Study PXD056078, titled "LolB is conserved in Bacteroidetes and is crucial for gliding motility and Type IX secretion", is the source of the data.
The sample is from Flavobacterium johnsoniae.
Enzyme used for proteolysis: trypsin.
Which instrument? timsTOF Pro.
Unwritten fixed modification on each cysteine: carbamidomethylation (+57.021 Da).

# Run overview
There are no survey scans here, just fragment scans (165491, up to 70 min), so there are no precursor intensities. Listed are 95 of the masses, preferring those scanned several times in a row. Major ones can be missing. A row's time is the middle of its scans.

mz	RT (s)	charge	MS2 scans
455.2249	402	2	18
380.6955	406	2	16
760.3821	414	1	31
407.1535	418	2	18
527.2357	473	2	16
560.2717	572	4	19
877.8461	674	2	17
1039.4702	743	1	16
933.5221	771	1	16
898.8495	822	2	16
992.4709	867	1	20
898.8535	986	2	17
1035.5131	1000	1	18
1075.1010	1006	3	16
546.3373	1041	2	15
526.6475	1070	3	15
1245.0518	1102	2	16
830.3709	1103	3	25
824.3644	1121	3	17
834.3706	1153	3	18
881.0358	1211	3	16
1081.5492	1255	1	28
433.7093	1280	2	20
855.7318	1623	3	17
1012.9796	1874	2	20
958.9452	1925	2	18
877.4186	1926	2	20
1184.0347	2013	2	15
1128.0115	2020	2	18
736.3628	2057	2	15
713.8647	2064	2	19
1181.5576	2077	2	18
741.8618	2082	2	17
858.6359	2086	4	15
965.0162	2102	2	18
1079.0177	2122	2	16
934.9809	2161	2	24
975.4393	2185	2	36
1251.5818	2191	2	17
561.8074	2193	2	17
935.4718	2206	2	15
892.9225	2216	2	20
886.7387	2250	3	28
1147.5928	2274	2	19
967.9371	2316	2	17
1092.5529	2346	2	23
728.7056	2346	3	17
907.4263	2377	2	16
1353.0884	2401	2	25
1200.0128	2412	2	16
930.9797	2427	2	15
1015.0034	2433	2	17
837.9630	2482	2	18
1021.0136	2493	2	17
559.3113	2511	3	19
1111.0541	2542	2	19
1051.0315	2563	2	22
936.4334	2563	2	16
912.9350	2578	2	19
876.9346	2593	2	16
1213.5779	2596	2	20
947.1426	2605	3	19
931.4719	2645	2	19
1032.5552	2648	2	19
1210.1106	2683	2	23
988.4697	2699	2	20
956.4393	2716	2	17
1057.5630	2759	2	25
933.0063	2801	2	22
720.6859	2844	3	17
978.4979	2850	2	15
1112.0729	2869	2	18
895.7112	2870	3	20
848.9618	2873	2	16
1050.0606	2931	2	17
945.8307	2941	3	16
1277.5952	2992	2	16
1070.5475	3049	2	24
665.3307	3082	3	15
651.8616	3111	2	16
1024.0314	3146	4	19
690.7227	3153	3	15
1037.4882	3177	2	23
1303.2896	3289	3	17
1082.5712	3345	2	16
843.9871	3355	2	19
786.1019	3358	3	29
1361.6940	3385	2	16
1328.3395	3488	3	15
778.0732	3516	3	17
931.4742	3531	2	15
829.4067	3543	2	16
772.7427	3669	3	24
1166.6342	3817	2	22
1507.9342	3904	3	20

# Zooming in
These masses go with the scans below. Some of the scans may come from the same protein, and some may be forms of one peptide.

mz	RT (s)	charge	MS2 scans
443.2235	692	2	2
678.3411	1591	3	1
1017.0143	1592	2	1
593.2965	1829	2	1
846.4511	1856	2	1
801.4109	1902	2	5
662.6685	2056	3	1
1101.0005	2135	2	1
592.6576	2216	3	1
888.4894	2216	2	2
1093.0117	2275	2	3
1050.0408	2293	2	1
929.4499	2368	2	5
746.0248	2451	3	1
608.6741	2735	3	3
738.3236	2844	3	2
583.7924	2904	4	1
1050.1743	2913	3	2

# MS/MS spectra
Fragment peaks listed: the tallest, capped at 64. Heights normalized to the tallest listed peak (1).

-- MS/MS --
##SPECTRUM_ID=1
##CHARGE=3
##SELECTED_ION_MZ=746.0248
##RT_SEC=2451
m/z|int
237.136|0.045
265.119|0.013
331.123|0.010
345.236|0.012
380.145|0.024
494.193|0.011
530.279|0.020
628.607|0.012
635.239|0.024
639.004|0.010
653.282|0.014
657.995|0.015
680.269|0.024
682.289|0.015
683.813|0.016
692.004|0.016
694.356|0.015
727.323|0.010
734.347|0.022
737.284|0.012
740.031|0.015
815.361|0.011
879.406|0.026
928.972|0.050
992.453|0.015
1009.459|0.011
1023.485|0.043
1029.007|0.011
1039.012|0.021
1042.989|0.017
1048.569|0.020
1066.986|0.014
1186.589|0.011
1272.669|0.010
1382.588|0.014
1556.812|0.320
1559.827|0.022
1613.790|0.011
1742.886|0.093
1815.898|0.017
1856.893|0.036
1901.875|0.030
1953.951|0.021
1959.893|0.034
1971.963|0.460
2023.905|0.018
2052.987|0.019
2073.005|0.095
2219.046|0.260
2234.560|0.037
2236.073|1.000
Potential peptides: no reliable match

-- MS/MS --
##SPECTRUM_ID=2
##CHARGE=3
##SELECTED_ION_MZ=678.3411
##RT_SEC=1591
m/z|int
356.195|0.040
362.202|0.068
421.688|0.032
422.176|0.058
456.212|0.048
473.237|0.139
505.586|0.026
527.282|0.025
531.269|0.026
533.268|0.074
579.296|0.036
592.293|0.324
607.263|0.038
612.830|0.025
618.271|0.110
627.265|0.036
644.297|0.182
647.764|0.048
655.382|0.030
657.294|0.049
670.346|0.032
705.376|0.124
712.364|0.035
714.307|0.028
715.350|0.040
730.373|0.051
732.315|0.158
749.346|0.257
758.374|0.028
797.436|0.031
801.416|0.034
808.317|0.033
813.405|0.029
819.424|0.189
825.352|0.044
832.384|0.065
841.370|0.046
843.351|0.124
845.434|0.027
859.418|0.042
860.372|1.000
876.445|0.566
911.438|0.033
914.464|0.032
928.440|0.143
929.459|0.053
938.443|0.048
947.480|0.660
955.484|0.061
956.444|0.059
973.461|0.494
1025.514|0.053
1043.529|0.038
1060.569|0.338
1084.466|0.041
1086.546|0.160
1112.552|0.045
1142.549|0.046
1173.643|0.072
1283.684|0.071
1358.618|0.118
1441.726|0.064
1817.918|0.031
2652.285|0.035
Potential peptides:
1. SESKDANQILAGNITENTK [high]
Protein: T9SS C-terminal target domain-containing protein (Fjoh_3194, A5FF07)
Ions assigned: [(860.372, "b8"), (947.480, "y9"), (876.445, "y8"), (973.461, "b9"), (1060.569, "y10"), (592.293, "y5"), (819.424, "y7"), (1086.546, "b10"), (732.315, "b7"), (473.237, "y4-H2O"), (843.351, "b8-NH3"), (705.376, "y6"), (618.271, "b6"), (1173.643, "y11"), (1283.684, "y12-H2O"), (362.202, "y3"), (832.384, "a8"), (1441.726, "b14"), (956.444, "b9-NH3"), (422.176, "b8-NH3²⁺"), (929.459, "y9-H2O"), (859.418, "y8-NH3"), (356.195, "internal-NQI"), (1043.529, "y10-NH3"), (579.296, "b11²⁺"), (712.364, "b14-H2O²⁺"), (801.416, "y15²⁺"), (421.688, "b8-H2O²⁺"), (714.307, "b7-H2O")]

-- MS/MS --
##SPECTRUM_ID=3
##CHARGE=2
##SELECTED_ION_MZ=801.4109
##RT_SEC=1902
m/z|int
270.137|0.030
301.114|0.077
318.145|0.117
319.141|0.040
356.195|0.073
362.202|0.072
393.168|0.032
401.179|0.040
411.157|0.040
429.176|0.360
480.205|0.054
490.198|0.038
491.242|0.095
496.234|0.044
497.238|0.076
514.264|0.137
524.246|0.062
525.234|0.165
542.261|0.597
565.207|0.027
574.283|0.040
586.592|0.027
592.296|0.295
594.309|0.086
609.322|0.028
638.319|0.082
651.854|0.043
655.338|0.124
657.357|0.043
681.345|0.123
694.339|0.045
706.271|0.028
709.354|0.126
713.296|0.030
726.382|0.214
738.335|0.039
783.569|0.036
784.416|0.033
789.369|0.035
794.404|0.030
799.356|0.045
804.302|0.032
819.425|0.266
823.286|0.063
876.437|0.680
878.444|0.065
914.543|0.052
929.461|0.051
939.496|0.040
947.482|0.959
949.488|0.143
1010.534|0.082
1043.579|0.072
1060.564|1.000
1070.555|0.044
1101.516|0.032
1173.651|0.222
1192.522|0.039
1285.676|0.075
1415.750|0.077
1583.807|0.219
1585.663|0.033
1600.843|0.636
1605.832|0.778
Compared with scan 2, this peptide measures about 431.19 Da lighter. The peaks in common include that scan's y3, y5, y7, y8, y9, y10 and y11. Moved by the same mass: scan 2's b7 to 301.114 (b3 here), b8 to 429.176 (b4 here), b9 to 542.261 (b5 here), b10 to 655.338 (b6 here), b14 to 1010.534 (b10 here).
Potential peptides:
1. DANQILAGNITENTK [high]
Protein: T9SS C-terminal target domain-containing protein (Fjoh_3194, A5FF07)
Ions assigned: [(1060.564, "y10"), (947.482, "y9"), (876.437, "y8"), (542.261, "b5"), (429.176, "b4"), (592.296, "y5"), (819.425, "y7"), (1173.651, "y11"), (726.382, "b7"), (525.234, "b5-NH3"), (514.264, "a5"), (709.354, "b7-NH3"), (655.338, "b6"), (491.242, "y4"), (638.319, "b6-NH3"), (1010.534, "b10"), (301.114, "b3"), (1415.750, "y13"), (356.195, "internal-NQI"), (362.202, "y3"), (524.246, "b5-H2O"), (929.461, "y9-H2O"), (574.283, "y5-H2O"), (401.179, "a4"), (411.157, "b4-H2O")]

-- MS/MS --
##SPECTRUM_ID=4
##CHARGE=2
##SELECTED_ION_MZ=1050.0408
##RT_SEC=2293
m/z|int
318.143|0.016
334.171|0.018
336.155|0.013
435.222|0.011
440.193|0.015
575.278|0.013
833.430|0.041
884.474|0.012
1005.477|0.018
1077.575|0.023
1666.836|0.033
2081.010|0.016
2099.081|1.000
Potential peptides:
1. STFVSATNITMLNDSEKIK [low]
Protein: T9SS C-terminal target domain-containing protein (Fjoh_3194, A5FF07), if the peptide is right
Ions assigned: [(2099.081, "p"), (833.430, "y7"), (1077.575, "y9"), (1005.477, "b10-NH3"), (318.143, "b3-H2O"), (575.278, "b6-H2O"), (336.155, "b3"), (435.222, "b4")]

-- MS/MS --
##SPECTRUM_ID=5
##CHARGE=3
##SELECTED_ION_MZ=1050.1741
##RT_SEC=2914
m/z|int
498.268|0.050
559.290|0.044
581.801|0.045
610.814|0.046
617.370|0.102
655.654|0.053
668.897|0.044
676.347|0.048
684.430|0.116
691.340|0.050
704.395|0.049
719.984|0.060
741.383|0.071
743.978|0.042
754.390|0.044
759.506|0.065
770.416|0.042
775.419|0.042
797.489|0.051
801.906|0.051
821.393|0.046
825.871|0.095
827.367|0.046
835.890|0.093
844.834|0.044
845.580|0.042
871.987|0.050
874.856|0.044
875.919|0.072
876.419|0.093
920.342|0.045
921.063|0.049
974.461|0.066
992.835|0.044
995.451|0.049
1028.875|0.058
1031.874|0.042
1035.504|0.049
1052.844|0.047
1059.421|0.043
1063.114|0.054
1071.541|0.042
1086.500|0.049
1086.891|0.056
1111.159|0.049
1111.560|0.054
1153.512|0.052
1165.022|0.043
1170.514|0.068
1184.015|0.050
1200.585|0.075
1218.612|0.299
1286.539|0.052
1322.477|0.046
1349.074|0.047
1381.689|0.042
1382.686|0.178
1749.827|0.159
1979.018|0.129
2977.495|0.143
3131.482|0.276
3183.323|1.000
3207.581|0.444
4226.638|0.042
Potential peptides:
1. FGSVGSYNMDLDPALTVYGGNNTASNSGVLK [low]
Protein: T9SS C-terminal target domain-containing protein (Fjoh_3194, A5FF07), if the peptide is right
Ions assigned: [(1218.612, "y13"), (1749.827, "b17-H2O"), (617.370, "y6"), (1286.539, "b12"), (1153.512, "b11-H2O"), (691.340, "y14²⁺"), (704.395, "y7")]

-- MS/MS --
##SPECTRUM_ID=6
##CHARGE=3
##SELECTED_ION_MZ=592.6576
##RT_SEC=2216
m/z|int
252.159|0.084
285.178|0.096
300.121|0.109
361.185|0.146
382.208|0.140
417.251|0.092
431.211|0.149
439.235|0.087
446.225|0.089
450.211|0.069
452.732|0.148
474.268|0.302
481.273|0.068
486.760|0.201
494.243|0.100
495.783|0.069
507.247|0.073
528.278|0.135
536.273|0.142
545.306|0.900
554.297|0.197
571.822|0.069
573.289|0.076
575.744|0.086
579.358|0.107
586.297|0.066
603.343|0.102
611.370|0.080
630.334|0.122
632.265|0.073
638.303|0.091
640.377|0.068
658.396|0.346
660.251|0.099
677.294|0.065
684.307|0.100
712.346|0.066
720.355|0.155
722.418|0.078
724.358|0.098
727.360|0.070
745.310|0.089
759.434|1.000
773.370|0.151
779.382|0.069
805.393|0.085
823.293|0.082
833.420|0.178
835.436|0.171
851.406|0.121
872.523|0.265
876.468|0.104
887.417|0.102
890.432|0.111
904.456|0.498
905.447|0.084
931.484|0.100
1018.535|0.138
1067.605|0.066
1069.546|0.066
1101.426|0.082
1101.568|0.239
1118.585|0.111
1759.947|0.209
Potential peptides:
1. VKGADTFNALTIAGVGNK [fairly high]
Protein: T9SS C-terminal target domain-containing protein (Fjoh_3194, A5FF07)
Ions assigned: [(759.434, "y8"), (545.306, "y6"), (904.456, "b9"), (658.396, "y7"), (474.268, "y5"), (872.523, "y9"), (1101.568, "b11-NH3"), (554.297, "b6-H2O"), (833.420, "b8"), (452.732, "b9²⁺"), (528.278, "y6-NH3"), (1118.585, "b11"), (417.251, "y4")]

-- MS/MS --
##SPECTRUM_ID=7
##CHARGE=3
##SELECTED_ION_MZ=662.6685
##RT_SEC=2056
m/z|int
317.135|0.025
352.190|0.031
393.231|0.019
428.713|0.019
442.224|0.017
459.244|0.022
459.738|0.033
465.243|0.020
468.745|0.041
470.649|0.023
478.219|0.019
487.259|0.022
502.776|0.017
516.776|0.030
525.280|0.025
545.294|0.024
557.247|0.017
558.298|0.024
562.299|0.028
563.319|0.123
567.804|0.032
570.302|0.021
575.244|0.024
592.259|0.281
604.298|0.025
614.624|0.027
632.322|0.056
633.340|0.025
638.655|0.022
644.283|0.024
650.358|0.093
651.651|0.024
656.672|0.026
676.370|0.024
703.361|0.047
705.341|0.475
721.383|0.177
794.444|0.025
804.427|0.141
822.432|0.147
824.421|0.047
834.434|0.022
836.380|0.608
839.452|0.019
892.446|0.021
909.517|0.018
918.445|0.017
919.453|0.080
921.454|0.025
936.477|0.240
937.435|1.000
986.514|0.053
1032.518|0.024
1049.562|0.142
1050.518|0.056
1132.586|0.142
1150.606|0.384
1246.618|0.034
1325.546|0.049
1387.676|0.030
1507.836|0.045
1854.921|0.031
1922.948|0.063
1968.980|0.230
Potential peptides:
1. KSTFVSATNITMLNDSEK [high]
Protein: T9SS C-terminal target domain-containing protein (Fjoh_3194, A5FF07)
Ions assigned: [(937.435, "y8"), (836.380, "y7"), (705.341, "y6"), (1150.606, "b11"), (592.259, "y5"), (936.477, "b9"), (721.383, "b7"), (822.432, "b8"), (1132.586, "b11-H2O"), (1049.562, "b10"), (804.427, "b8-H2O"), (563.319, "b5"), (650.358, "b6"), (919.453, "b9-NH3"), (632.322, "b12-H2O²⁺"), (1050.518, "y9"), (468.745, "b9²⁺"), (459.738, "b9-H2O²⁺"), (352.190, "b7-H2O²⁺"), (516.776, "b10-NH3²⁺"), (656.672, "p-H2O³⁺"), (525.280, "b10²⁺"), (794.444, "a8"), (1032.518, "b10-NH3"), (478.219, "y4")]

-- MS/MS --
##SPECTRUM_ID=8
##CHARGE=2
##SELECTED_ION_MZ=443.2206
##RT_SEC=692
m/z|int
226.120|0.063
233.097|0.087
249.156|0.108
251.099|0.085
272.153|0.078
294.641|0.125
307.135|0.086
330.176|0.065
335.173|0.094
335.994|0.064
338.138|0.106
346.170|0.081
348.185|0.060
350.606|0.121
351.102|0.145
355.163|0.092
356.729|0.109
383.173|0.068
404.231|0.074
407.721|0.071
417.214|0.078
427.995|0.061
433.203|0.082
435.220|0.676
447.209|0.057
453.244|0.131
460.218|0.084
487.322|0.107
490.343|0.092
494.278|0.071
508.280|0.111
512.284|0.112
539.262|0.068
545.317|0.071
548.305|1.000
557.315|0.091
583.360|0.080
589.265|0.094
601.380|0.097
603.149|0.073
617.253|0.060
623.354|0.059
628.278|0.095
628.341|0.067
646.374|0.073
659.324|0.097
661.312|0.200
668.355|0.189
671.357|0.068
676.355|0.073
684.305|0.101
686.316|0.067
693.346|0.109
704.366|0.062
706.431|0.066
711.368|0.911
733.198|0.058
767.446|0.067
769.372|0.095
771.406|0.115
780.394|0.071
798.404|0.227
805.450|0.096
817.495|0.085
Potential peptides:
1. SSYLSSNK [high]
Protein: T9SS C-terminal target domain-containing protein (Fjoh_3194, A5FF07)
Ions assigned: [(548.305, "y5"), (711.368, "y6"), (435.220, "y4"), (798.404, "y7"), (693.346, "y6-H2O"), (338.138, "b3"), (433.203, "b4-H2O"), (417.214, "y4-H2O"), (780.394, "y7-H2O"), (330.176, "y3-H2O"), (348.185, "y3")]

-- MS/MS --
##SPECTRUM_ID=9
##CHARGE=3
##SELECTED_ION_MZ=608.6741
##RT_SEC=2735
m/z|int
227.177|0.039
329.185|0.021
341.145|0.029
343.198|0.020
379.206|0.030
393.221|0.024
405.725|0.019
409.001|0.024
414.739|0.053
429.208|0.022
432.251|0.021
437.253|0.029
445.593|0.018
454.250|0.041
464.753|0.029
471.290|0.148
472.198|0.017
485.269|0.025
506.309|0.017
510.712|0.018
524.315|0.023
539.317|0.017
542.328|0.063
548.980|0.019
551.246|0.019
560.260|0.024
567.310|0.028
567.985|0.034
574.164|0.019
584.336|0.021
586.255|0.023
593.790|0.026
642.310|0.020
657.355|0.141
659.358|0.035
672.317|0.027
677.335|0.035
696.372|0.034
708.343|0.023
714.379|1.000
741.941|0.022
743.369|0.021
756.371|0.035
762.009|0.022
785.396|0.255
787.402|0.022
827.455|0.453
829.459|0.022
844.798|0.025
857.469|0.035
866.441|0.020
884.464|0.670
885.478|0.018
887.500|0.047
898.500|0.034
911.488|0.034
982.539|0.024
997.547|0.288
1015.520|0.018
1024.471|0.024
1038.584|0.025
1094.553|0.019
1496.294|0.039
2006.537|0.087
Potential peptides:
1. KAGDWGGLVILGDAPINK [fairly high]
Protein: T9SS C-terminal target domain-containing protein (Fjoh_3194, A5FF07)
Ions assigned: [(714.379, "y7"), (884.464, "b9"), (827.455, "y8"), (997.547, "b10"), (785.396, "b8"), (471.290, "y4"), (657.355, "y6"), (542.328, "y5"), (227.177, "internal-IL"), (696.372, "y7-H2O"), (341.145, "internal-GDAP"), (672.317, "b7"), (329.185, "y6²⁺"), (584.336, "b12²⁺"), (866.441, "b9-H2O"), (405.725, "y8-NH3²⁺")]

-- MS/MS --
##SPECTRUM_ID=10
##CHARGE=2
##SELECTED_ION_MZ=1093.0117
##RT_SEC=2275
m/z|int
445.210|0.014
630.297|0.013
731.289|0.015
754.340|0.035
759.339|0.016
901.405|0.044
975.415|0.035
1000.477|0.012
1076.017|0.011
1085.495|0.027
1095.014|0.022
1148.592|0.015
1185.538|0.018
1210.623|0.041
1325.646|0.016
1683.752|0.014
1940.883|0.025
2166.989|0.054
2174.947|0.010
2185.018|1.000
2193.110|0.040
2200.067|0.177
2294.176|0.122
Potential peptides:
1. IMAEGQETDPIVFTSNSSMK [fairly high]
Protein: T9SS C-terminal target domain-containing protein (Fjoh_3194, A5FF07)
Ions assigned: [(2185.018, "p"), (901.405, "y8"), (1210.623, "y11"), (975.415, "b9"), (754.340, "y7"), (1940.883, "y18"), (1185.538, "b11"), (759.339, "b7"), (1325.646, "y12"), (445.210, "b4"), (630.297, "b6"), (1000.477, "y9")]

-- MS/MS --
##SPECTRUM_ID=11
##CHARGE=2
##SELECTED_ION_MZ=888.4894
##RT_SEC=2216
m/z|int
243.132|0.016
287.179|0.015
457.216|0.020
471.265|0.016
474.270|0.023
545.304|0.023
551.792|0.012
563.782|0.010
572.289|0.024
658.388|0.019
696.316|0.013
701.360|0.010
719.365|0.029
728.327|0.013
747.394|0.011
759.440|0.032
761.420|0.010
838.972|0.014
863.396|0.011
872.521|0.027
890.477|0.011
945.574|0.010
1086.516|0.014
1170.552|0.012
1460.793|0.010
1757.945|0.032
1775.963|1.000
The same neutral mass as scan 6, in a different charge state and at about the same time. Recurring here: scan 6's y5, y6, y7, y8 and y9.
Potential peptides:
1. VKGADTFNALTIAGVGNK [fairly high]
Protein: T9SS C-terminal target domain-containing protein (Fjoh_3194, A5FF07)
Ions assigned: [(1775.963, "p"), (759.440, "y8"), (719.365, "b7"), (872.521, "y9"), (545.304, "y6"), (474.270, "y5"), (658.388, "y7"), (471.265, "b5"), (701.360, "b7-H2O")]

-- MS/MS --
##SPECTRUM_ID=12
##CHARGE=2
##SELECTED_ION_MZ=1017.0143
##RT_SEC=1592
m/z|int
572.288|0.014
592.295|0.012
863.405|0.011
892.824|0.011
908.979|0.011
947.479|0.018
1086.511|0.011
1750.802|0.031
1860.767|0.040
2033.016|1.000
Potential peptides:
1. SESKDANQILAGNITENTK [low]
Protein: T9SS C-terminal target domain-containing protein (Fjoh_3194, A5FF07), if the peptide is right
Ions assigned: [(2033.016, "p"), (947.479, "y9"), (592.295, "y5"), (908.979, "y17²⁺")]

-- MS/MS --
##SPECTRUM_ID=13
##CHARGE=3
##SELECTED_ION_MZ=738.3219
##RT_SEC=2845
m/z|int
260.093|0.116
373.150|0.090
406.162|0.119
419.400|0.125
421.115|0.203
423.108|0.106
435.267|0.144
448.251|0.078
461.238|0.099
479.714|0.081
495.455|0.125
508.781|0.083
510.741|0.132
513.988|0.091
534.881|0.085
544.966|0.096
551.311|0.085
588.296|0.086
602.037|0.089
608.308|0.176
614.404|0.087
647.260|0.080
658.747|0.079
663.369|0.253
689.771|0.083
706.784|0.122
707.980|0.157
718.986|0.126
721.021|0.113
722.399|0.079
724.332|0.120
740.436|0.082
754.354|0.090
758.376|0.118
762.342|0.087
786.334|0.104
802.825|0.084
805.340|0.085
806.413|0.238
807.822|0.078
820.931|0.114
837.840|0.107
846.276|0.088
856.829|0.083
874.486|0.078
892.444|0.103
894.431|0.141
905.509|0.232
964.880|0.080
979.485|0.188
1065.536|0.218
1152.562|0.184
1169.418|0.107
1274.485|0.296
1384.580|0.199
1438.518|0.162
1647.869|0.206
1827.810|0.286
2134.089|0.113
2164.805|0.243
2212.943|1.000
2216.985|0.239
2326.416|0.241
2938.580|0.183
Potential peptides:
1. FEEMFFNQCSGNIFAENK via the M+1 peak [fairly high]
Protein: T9SS C-terminal target domain-containing protein (Fjoh_3194, A5FF07)
Ions assigned: [(979.485, "y9"), (608.308, "y5"), (406.162, "b3"), (892.444, "y8"), (461.238, "y4")]

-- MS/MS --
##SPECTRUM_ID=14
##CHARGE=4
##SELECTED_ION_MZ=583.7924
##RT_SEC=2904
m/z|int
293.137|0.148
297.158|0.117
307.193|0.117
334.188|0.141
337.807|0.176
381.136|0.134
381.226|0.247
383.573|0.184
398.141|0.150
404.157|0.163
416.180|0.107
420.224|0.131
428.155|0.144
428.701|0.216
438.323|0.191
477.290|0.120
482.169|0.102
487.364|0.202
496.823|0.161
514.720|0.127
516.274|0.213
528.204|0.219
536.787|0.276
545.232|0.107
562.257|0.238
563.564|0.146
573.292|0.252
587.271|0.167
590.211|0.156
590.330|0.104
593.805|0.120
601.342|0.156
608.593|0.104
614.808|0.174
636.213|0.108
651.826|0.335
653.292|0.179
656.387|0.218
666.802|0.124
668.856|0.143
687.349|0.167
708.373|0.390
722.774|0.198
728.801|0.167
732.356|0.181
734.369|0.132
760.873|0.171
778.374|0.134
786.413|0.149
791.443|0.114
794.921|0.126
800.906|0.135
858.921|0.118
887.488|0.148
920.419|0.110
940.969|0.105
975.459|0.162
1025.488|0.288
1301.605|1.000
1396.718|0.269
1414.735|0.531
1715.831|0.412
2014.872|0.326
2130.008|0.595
Potential peptides:
1. GIIGYNNWLDNWTEFKPHK [fairly high]
Protein: T9SS C-terminal target domain-containing protein (Fjoh_3194, A5FF07)
Ions assigned: [(1301.605, "y10"), (1414.735, "y11"), (536.787, "y8²⁺"), (1396.718, "y11-H2O"), (381.226, "y3"), (656.387, "y5"), (732.356, "b7"), (800.906, "y12²⁺"), (593.805, "y9²⁺")]

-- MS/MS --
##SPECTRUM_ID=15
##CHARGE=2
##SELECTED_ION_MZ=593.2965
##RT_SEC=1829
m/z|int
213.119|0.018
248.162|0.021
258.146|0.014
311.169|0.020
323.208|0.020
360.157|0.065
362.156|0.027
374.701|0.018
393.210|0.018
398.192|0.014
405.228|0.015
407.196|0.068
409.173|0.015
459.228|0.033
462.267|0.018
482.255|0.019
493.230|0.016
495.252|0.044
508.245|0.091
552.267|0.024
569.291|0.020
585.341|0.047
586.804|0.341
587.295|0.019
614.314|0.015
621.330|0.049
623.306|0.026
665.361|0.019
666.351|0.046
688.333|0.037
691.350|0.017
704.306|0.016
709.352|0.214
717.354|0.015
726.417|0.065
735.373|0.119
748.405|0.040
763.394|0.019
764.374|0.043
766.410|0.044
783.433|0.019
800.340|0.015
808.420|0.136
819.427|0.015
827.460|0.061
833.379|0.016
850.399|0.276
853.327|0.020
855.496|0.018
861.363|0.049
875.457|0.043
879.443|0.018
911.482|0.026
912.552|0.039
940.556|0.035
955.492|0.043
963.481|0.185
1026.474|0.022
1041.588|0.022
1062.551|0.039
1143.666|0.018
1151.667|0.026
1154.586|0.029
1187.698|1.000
Potential peptides:
1. ETFVDVYNAK [fairly high]
Protein: T9SS C-terminal target domain-containing protein (Fjoh_3194, A5FF07)
Ions assigned: [(709.352, "y6"), (808.420, "y7"), (360.157, "b3-H2O"), (495.252, "y4"), (955.492, "y8"), (459.228, "b4-H2O"), (691.350, "y6-H2O")]

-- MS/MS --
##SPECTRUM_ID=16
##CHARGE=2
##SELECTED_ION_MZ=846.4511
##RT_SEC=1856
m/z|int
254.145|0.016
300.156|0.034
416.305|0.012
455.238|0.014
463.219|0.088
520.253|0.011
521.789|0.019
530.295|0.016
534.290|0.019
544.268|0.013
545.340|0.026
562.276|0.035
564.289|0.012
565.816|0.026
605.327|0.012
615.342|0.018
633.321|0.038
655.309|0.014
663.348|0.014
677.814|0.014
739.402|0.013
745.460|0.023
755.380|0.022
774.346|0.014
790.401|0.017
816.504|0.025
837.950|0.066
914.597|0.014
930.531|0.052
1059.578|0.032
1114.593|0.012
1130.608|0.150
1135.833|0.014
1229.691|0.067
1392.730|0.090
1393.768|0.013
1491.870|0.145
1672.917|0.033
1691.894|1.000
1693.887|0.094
Potential peptides:
1. EAVYVAENASLELKR [high]
Protein: T9SS C-terminal target domain-containing protein (Fjoh_3194, A5FF07)
Ions assigned: [(1691.894, "p"), (1130.608, "y10"), (1392.730, "y12"), (463.219, "b4"), (1229.691, "y11"), (837.950, "p-NH3²⁺"), (930.531, "y8"), (633.321, "b6"), (562.276, "b5"), (300.156, "b3"), (1059.578, "y9"), (545.340, "y4"), (565.816, "y10²⁺"), (816.504, "y7"), (745.460, "y6"), (534.290, "a5"), (521.789, "y9-NH3²⁺"), (615.342, "y11²⁺"), (530.295, "y9²⁺"), (544.268, "b5-H2O"), (416.305, "y3"), (605.327, "a6")]

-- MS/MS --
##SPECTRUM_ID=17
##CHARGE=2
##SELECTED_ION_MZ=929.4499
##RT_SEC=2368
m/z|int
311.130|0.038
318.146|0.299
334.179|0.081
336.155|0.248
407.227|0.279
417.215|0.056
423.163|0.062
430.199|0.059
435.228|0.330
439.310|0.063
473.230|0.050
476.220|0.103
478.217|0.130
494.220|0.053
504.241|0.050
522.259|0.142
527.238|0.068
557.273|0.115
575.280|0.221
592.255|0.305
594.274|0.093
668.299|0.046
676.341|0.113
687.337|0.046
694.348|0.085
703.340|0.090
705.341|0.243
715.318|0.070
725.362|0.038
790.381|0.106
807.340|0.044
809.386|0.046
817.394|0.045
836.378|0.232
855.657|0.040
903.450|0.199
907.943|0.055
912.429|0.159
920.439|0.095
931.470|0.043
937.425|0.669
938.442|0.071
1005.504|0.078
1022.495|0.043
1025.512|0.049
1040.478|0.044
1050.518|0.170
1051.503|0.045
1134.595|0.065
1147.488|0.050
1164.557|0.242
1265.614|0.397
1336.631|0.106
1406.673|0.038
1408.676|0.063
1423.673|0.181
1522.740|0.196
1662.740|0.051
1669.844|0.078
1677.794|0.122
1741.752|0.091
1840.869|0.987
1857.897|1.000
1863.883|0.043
Against scan 7, this peptide measures about 128.10 Da lighter. The peaks in common include scan 7's y4, y5, y6, y7, y8 and y9. Shifted by that mass: scan 7's b5 to 435.228 (b4 here), b6 to 522.259 (b5 here), b8 to 694.348 (b7 here), b11 to 1022.495 (b10 here).
Potential peptides:
1. STFVSATNITMLNDSEK [high]
Protein: T9SS C-terminal target domain-containing protein (Fjoh_3194, A5FF07)
Ions assigned: [(1857.897, "p"), (937.425, "y8"), (1265.614, "y11"), (435.228, "b4"), (592.255, "y5"), (318.146, "b3-H2O"), (407.227, "a4"), (336.155, "b3"), (705.341, "y6"), (1164.557, "y10"), (836.378, "y7"), (575.280, "b6-H2O"), (903.450, "b9-H2O"), (1522.740, "y14"), (1423.673, "y13"), (1050.518, "y9"), (522.259, "b5"), (478.217, "y4"), (676.341, "b7-H2O"), (790.381, "b8-H2O"), (1336.631, "y12"), (920.439, "p-H2O²⁺"), (703.340, "y13-H2O²⁺"), (694.348, "b7"), (334.179, "internal-FVS"), (1005.504, "b10-NH3"), (417.215, "b4-H2O"), (504.241, "b5-H2O"), (687.337, "y6-H2O"), (1022.495, "b10"), (1406.673, "y13-NH3")]

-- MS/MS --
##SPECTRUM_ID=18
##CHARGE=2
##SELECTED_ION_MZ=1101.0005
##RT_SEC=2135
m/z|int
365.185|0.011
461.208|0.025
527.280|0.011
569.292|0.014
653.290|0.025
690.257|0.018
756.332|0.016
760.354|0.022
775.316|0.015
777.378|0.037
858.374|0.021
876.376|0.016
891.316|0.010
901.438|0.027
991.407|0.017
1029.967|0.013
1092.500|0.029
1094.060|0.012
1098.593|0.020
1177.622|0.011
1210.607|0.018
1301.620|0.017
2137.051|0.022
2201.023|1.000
Compared with scan 10, the neutral mass is about 15.98 Da heavier. The peaks in common include that scan's y11. Moved by the same mass: that scan's b7 to 775.316, b9 to 991.407.
Potential peptides:
1. IM(ox)AEGQETDPIVFTSNSSMK [fairly high]
Protein: T9SS C-terminal target domain-containing protein (Fjoh_3194, A5FF07)
Ions assigned: [(1092.500, "p-NH3²⁺"), (461.208, "b4"), (653.290, "y6"), (858.374, "b8-H2O"), (1210.607, "y11"), (991.407, "b9"), (876.376, "b8"), (775.316, "b7"), (365.185, "y3")]

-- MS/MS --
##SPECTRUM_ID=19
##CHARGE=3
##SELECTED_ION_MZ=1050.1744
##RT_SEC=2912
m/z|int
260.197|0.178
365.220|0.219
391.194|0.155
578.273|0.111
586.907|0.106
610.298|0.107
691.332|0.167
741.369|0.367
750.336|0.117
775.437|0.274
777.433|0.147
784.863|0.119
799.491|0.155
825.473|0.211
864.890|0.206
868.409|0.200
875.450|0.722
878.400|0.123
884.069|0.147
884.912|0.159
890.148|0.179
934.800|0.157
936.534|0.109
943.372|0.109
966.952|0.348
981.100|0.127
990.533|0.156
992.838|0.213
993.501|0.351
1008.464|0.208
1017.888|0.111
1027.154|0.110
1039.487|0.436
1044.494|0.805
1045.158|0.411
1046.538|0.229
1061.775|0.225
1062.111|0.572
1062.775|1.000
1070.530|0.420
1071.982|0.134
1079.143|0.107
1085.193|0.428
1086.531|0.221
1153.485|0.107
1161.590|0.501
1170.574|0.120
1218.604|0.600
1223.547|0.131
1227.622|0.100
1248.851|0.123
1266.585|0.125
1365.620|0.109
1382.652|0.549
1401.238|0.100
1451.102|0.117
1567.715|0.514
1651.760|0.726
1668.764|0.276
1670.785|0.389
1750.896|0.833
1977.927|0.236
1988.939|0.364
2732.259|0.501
Potential peptides:
1. FGSVGSYNMDLDPALTVYGGNNTASNSGVLK [fairly high]
Protein: T9SS C-terminal target domain-containing protein (Fjoh_3194, A5FF07)
Ions assigned: [(1044.494, "p-NH3³⁺"), (1651.760, "b16-NH3"), (1218.604, "y13"), (1567.715, "b15"), (1161.590, "y12"), (1668.764, "b16"), (775.437, "y8"), (260.197, "y2"), (691.332, "y14²⁺"), (990.533, "y10"), (391.194, "b4"), (1153.485, "b11-H2O")]

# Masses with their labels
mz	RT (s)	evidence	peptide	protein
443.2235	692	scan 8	SSYLSSNK	T9SS C-terminal target domain-containing protein (A5FF07)
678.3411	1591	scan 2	SESKDANQILAGNITENTK	T9SS C-terminal target domain-containing protein (A5FF07)
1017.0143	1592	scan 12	SESKDANQILAGNITENTK (uncertain)	T9SS C-terminal target domain-containing protein (A5FF07), if the peptide is right
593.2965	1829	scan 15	ETFVDVYNAK	T9SS C-terminal target domain-containing protein (A5FF07)
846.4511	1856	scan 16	EAVYVAENASLELKR	T9SS C-terminal target domain-containing protein (A5FF07)
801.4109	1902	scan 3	DANQILAGNITENTK	T9SS C-terminal target domain-containing protein (A5FF07)
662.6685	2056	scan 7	KSTFVSATNITMLNDSEK	T9SS C-terminal target domain-containing protein (A5FF07)
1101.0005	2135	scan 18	IM(ox)AEGQETDPIVFTSNSSMK	T9SS C-terminal target domain-containing protein (A5FF07)
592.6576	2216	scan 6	VKGADTFNALTIAGVGNK	T9SS C-terminal target domain-containing protein (A5FF07)
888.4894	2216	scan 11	VKGADTFNALTIAGVGNK	T9SS C-terminal target domain-containing protein (A5FF07)
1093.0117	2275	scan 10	IMAEGQETDPIVFTSNSSMK	T9SS C-terminal target domain-containing protein (A5FF07)
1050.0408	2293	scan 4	STFVSATNITMLNDSEKIK (uncertain)	T9SS C-terminal target domain-containing protein (A5FF07), if the peptide is right
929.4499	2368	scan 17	STFVSATNITMLNDSEK	T9SS C-terminal target domain-containing protein (A5FF07)
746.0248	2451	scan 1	not assigned	-
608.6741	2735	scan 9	KAGDWGGLVILGDAPINK	T9SS C-terminal target domain-containing protein (A5FF07)
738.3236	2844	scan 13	FEEMFFNQCSGNIFAENK via the M+1 peak	T9SS C-terminal target domain-containing protein (A5FF07)
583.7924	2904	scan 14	GIIGYNNWLDNWTEFKPHK	T9SS C-terminal target domain-containing protein (A5FF07)
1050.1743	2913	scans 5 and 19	FGSVGSYNMDLDPALTVYGGNNTASNSGVLK	T9SS C-terminal target domain-containing protein (A5FF07)

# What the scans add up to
- Scans 2, 3, 6, 7, 8, 9, 10, 11, 13, 14, 15, 16, 17, 18 and 19: 13 peptides of T9SS C-terminal target domain-containing protein (Fjoh_3194, A5FF07). These scans cover residues 24-61, 108-176, 187-204, 260-267, 289-306, 318-332, 360-377 and 403-412 of its 429 residues. Scans 4, 5 and 12 may belong here too.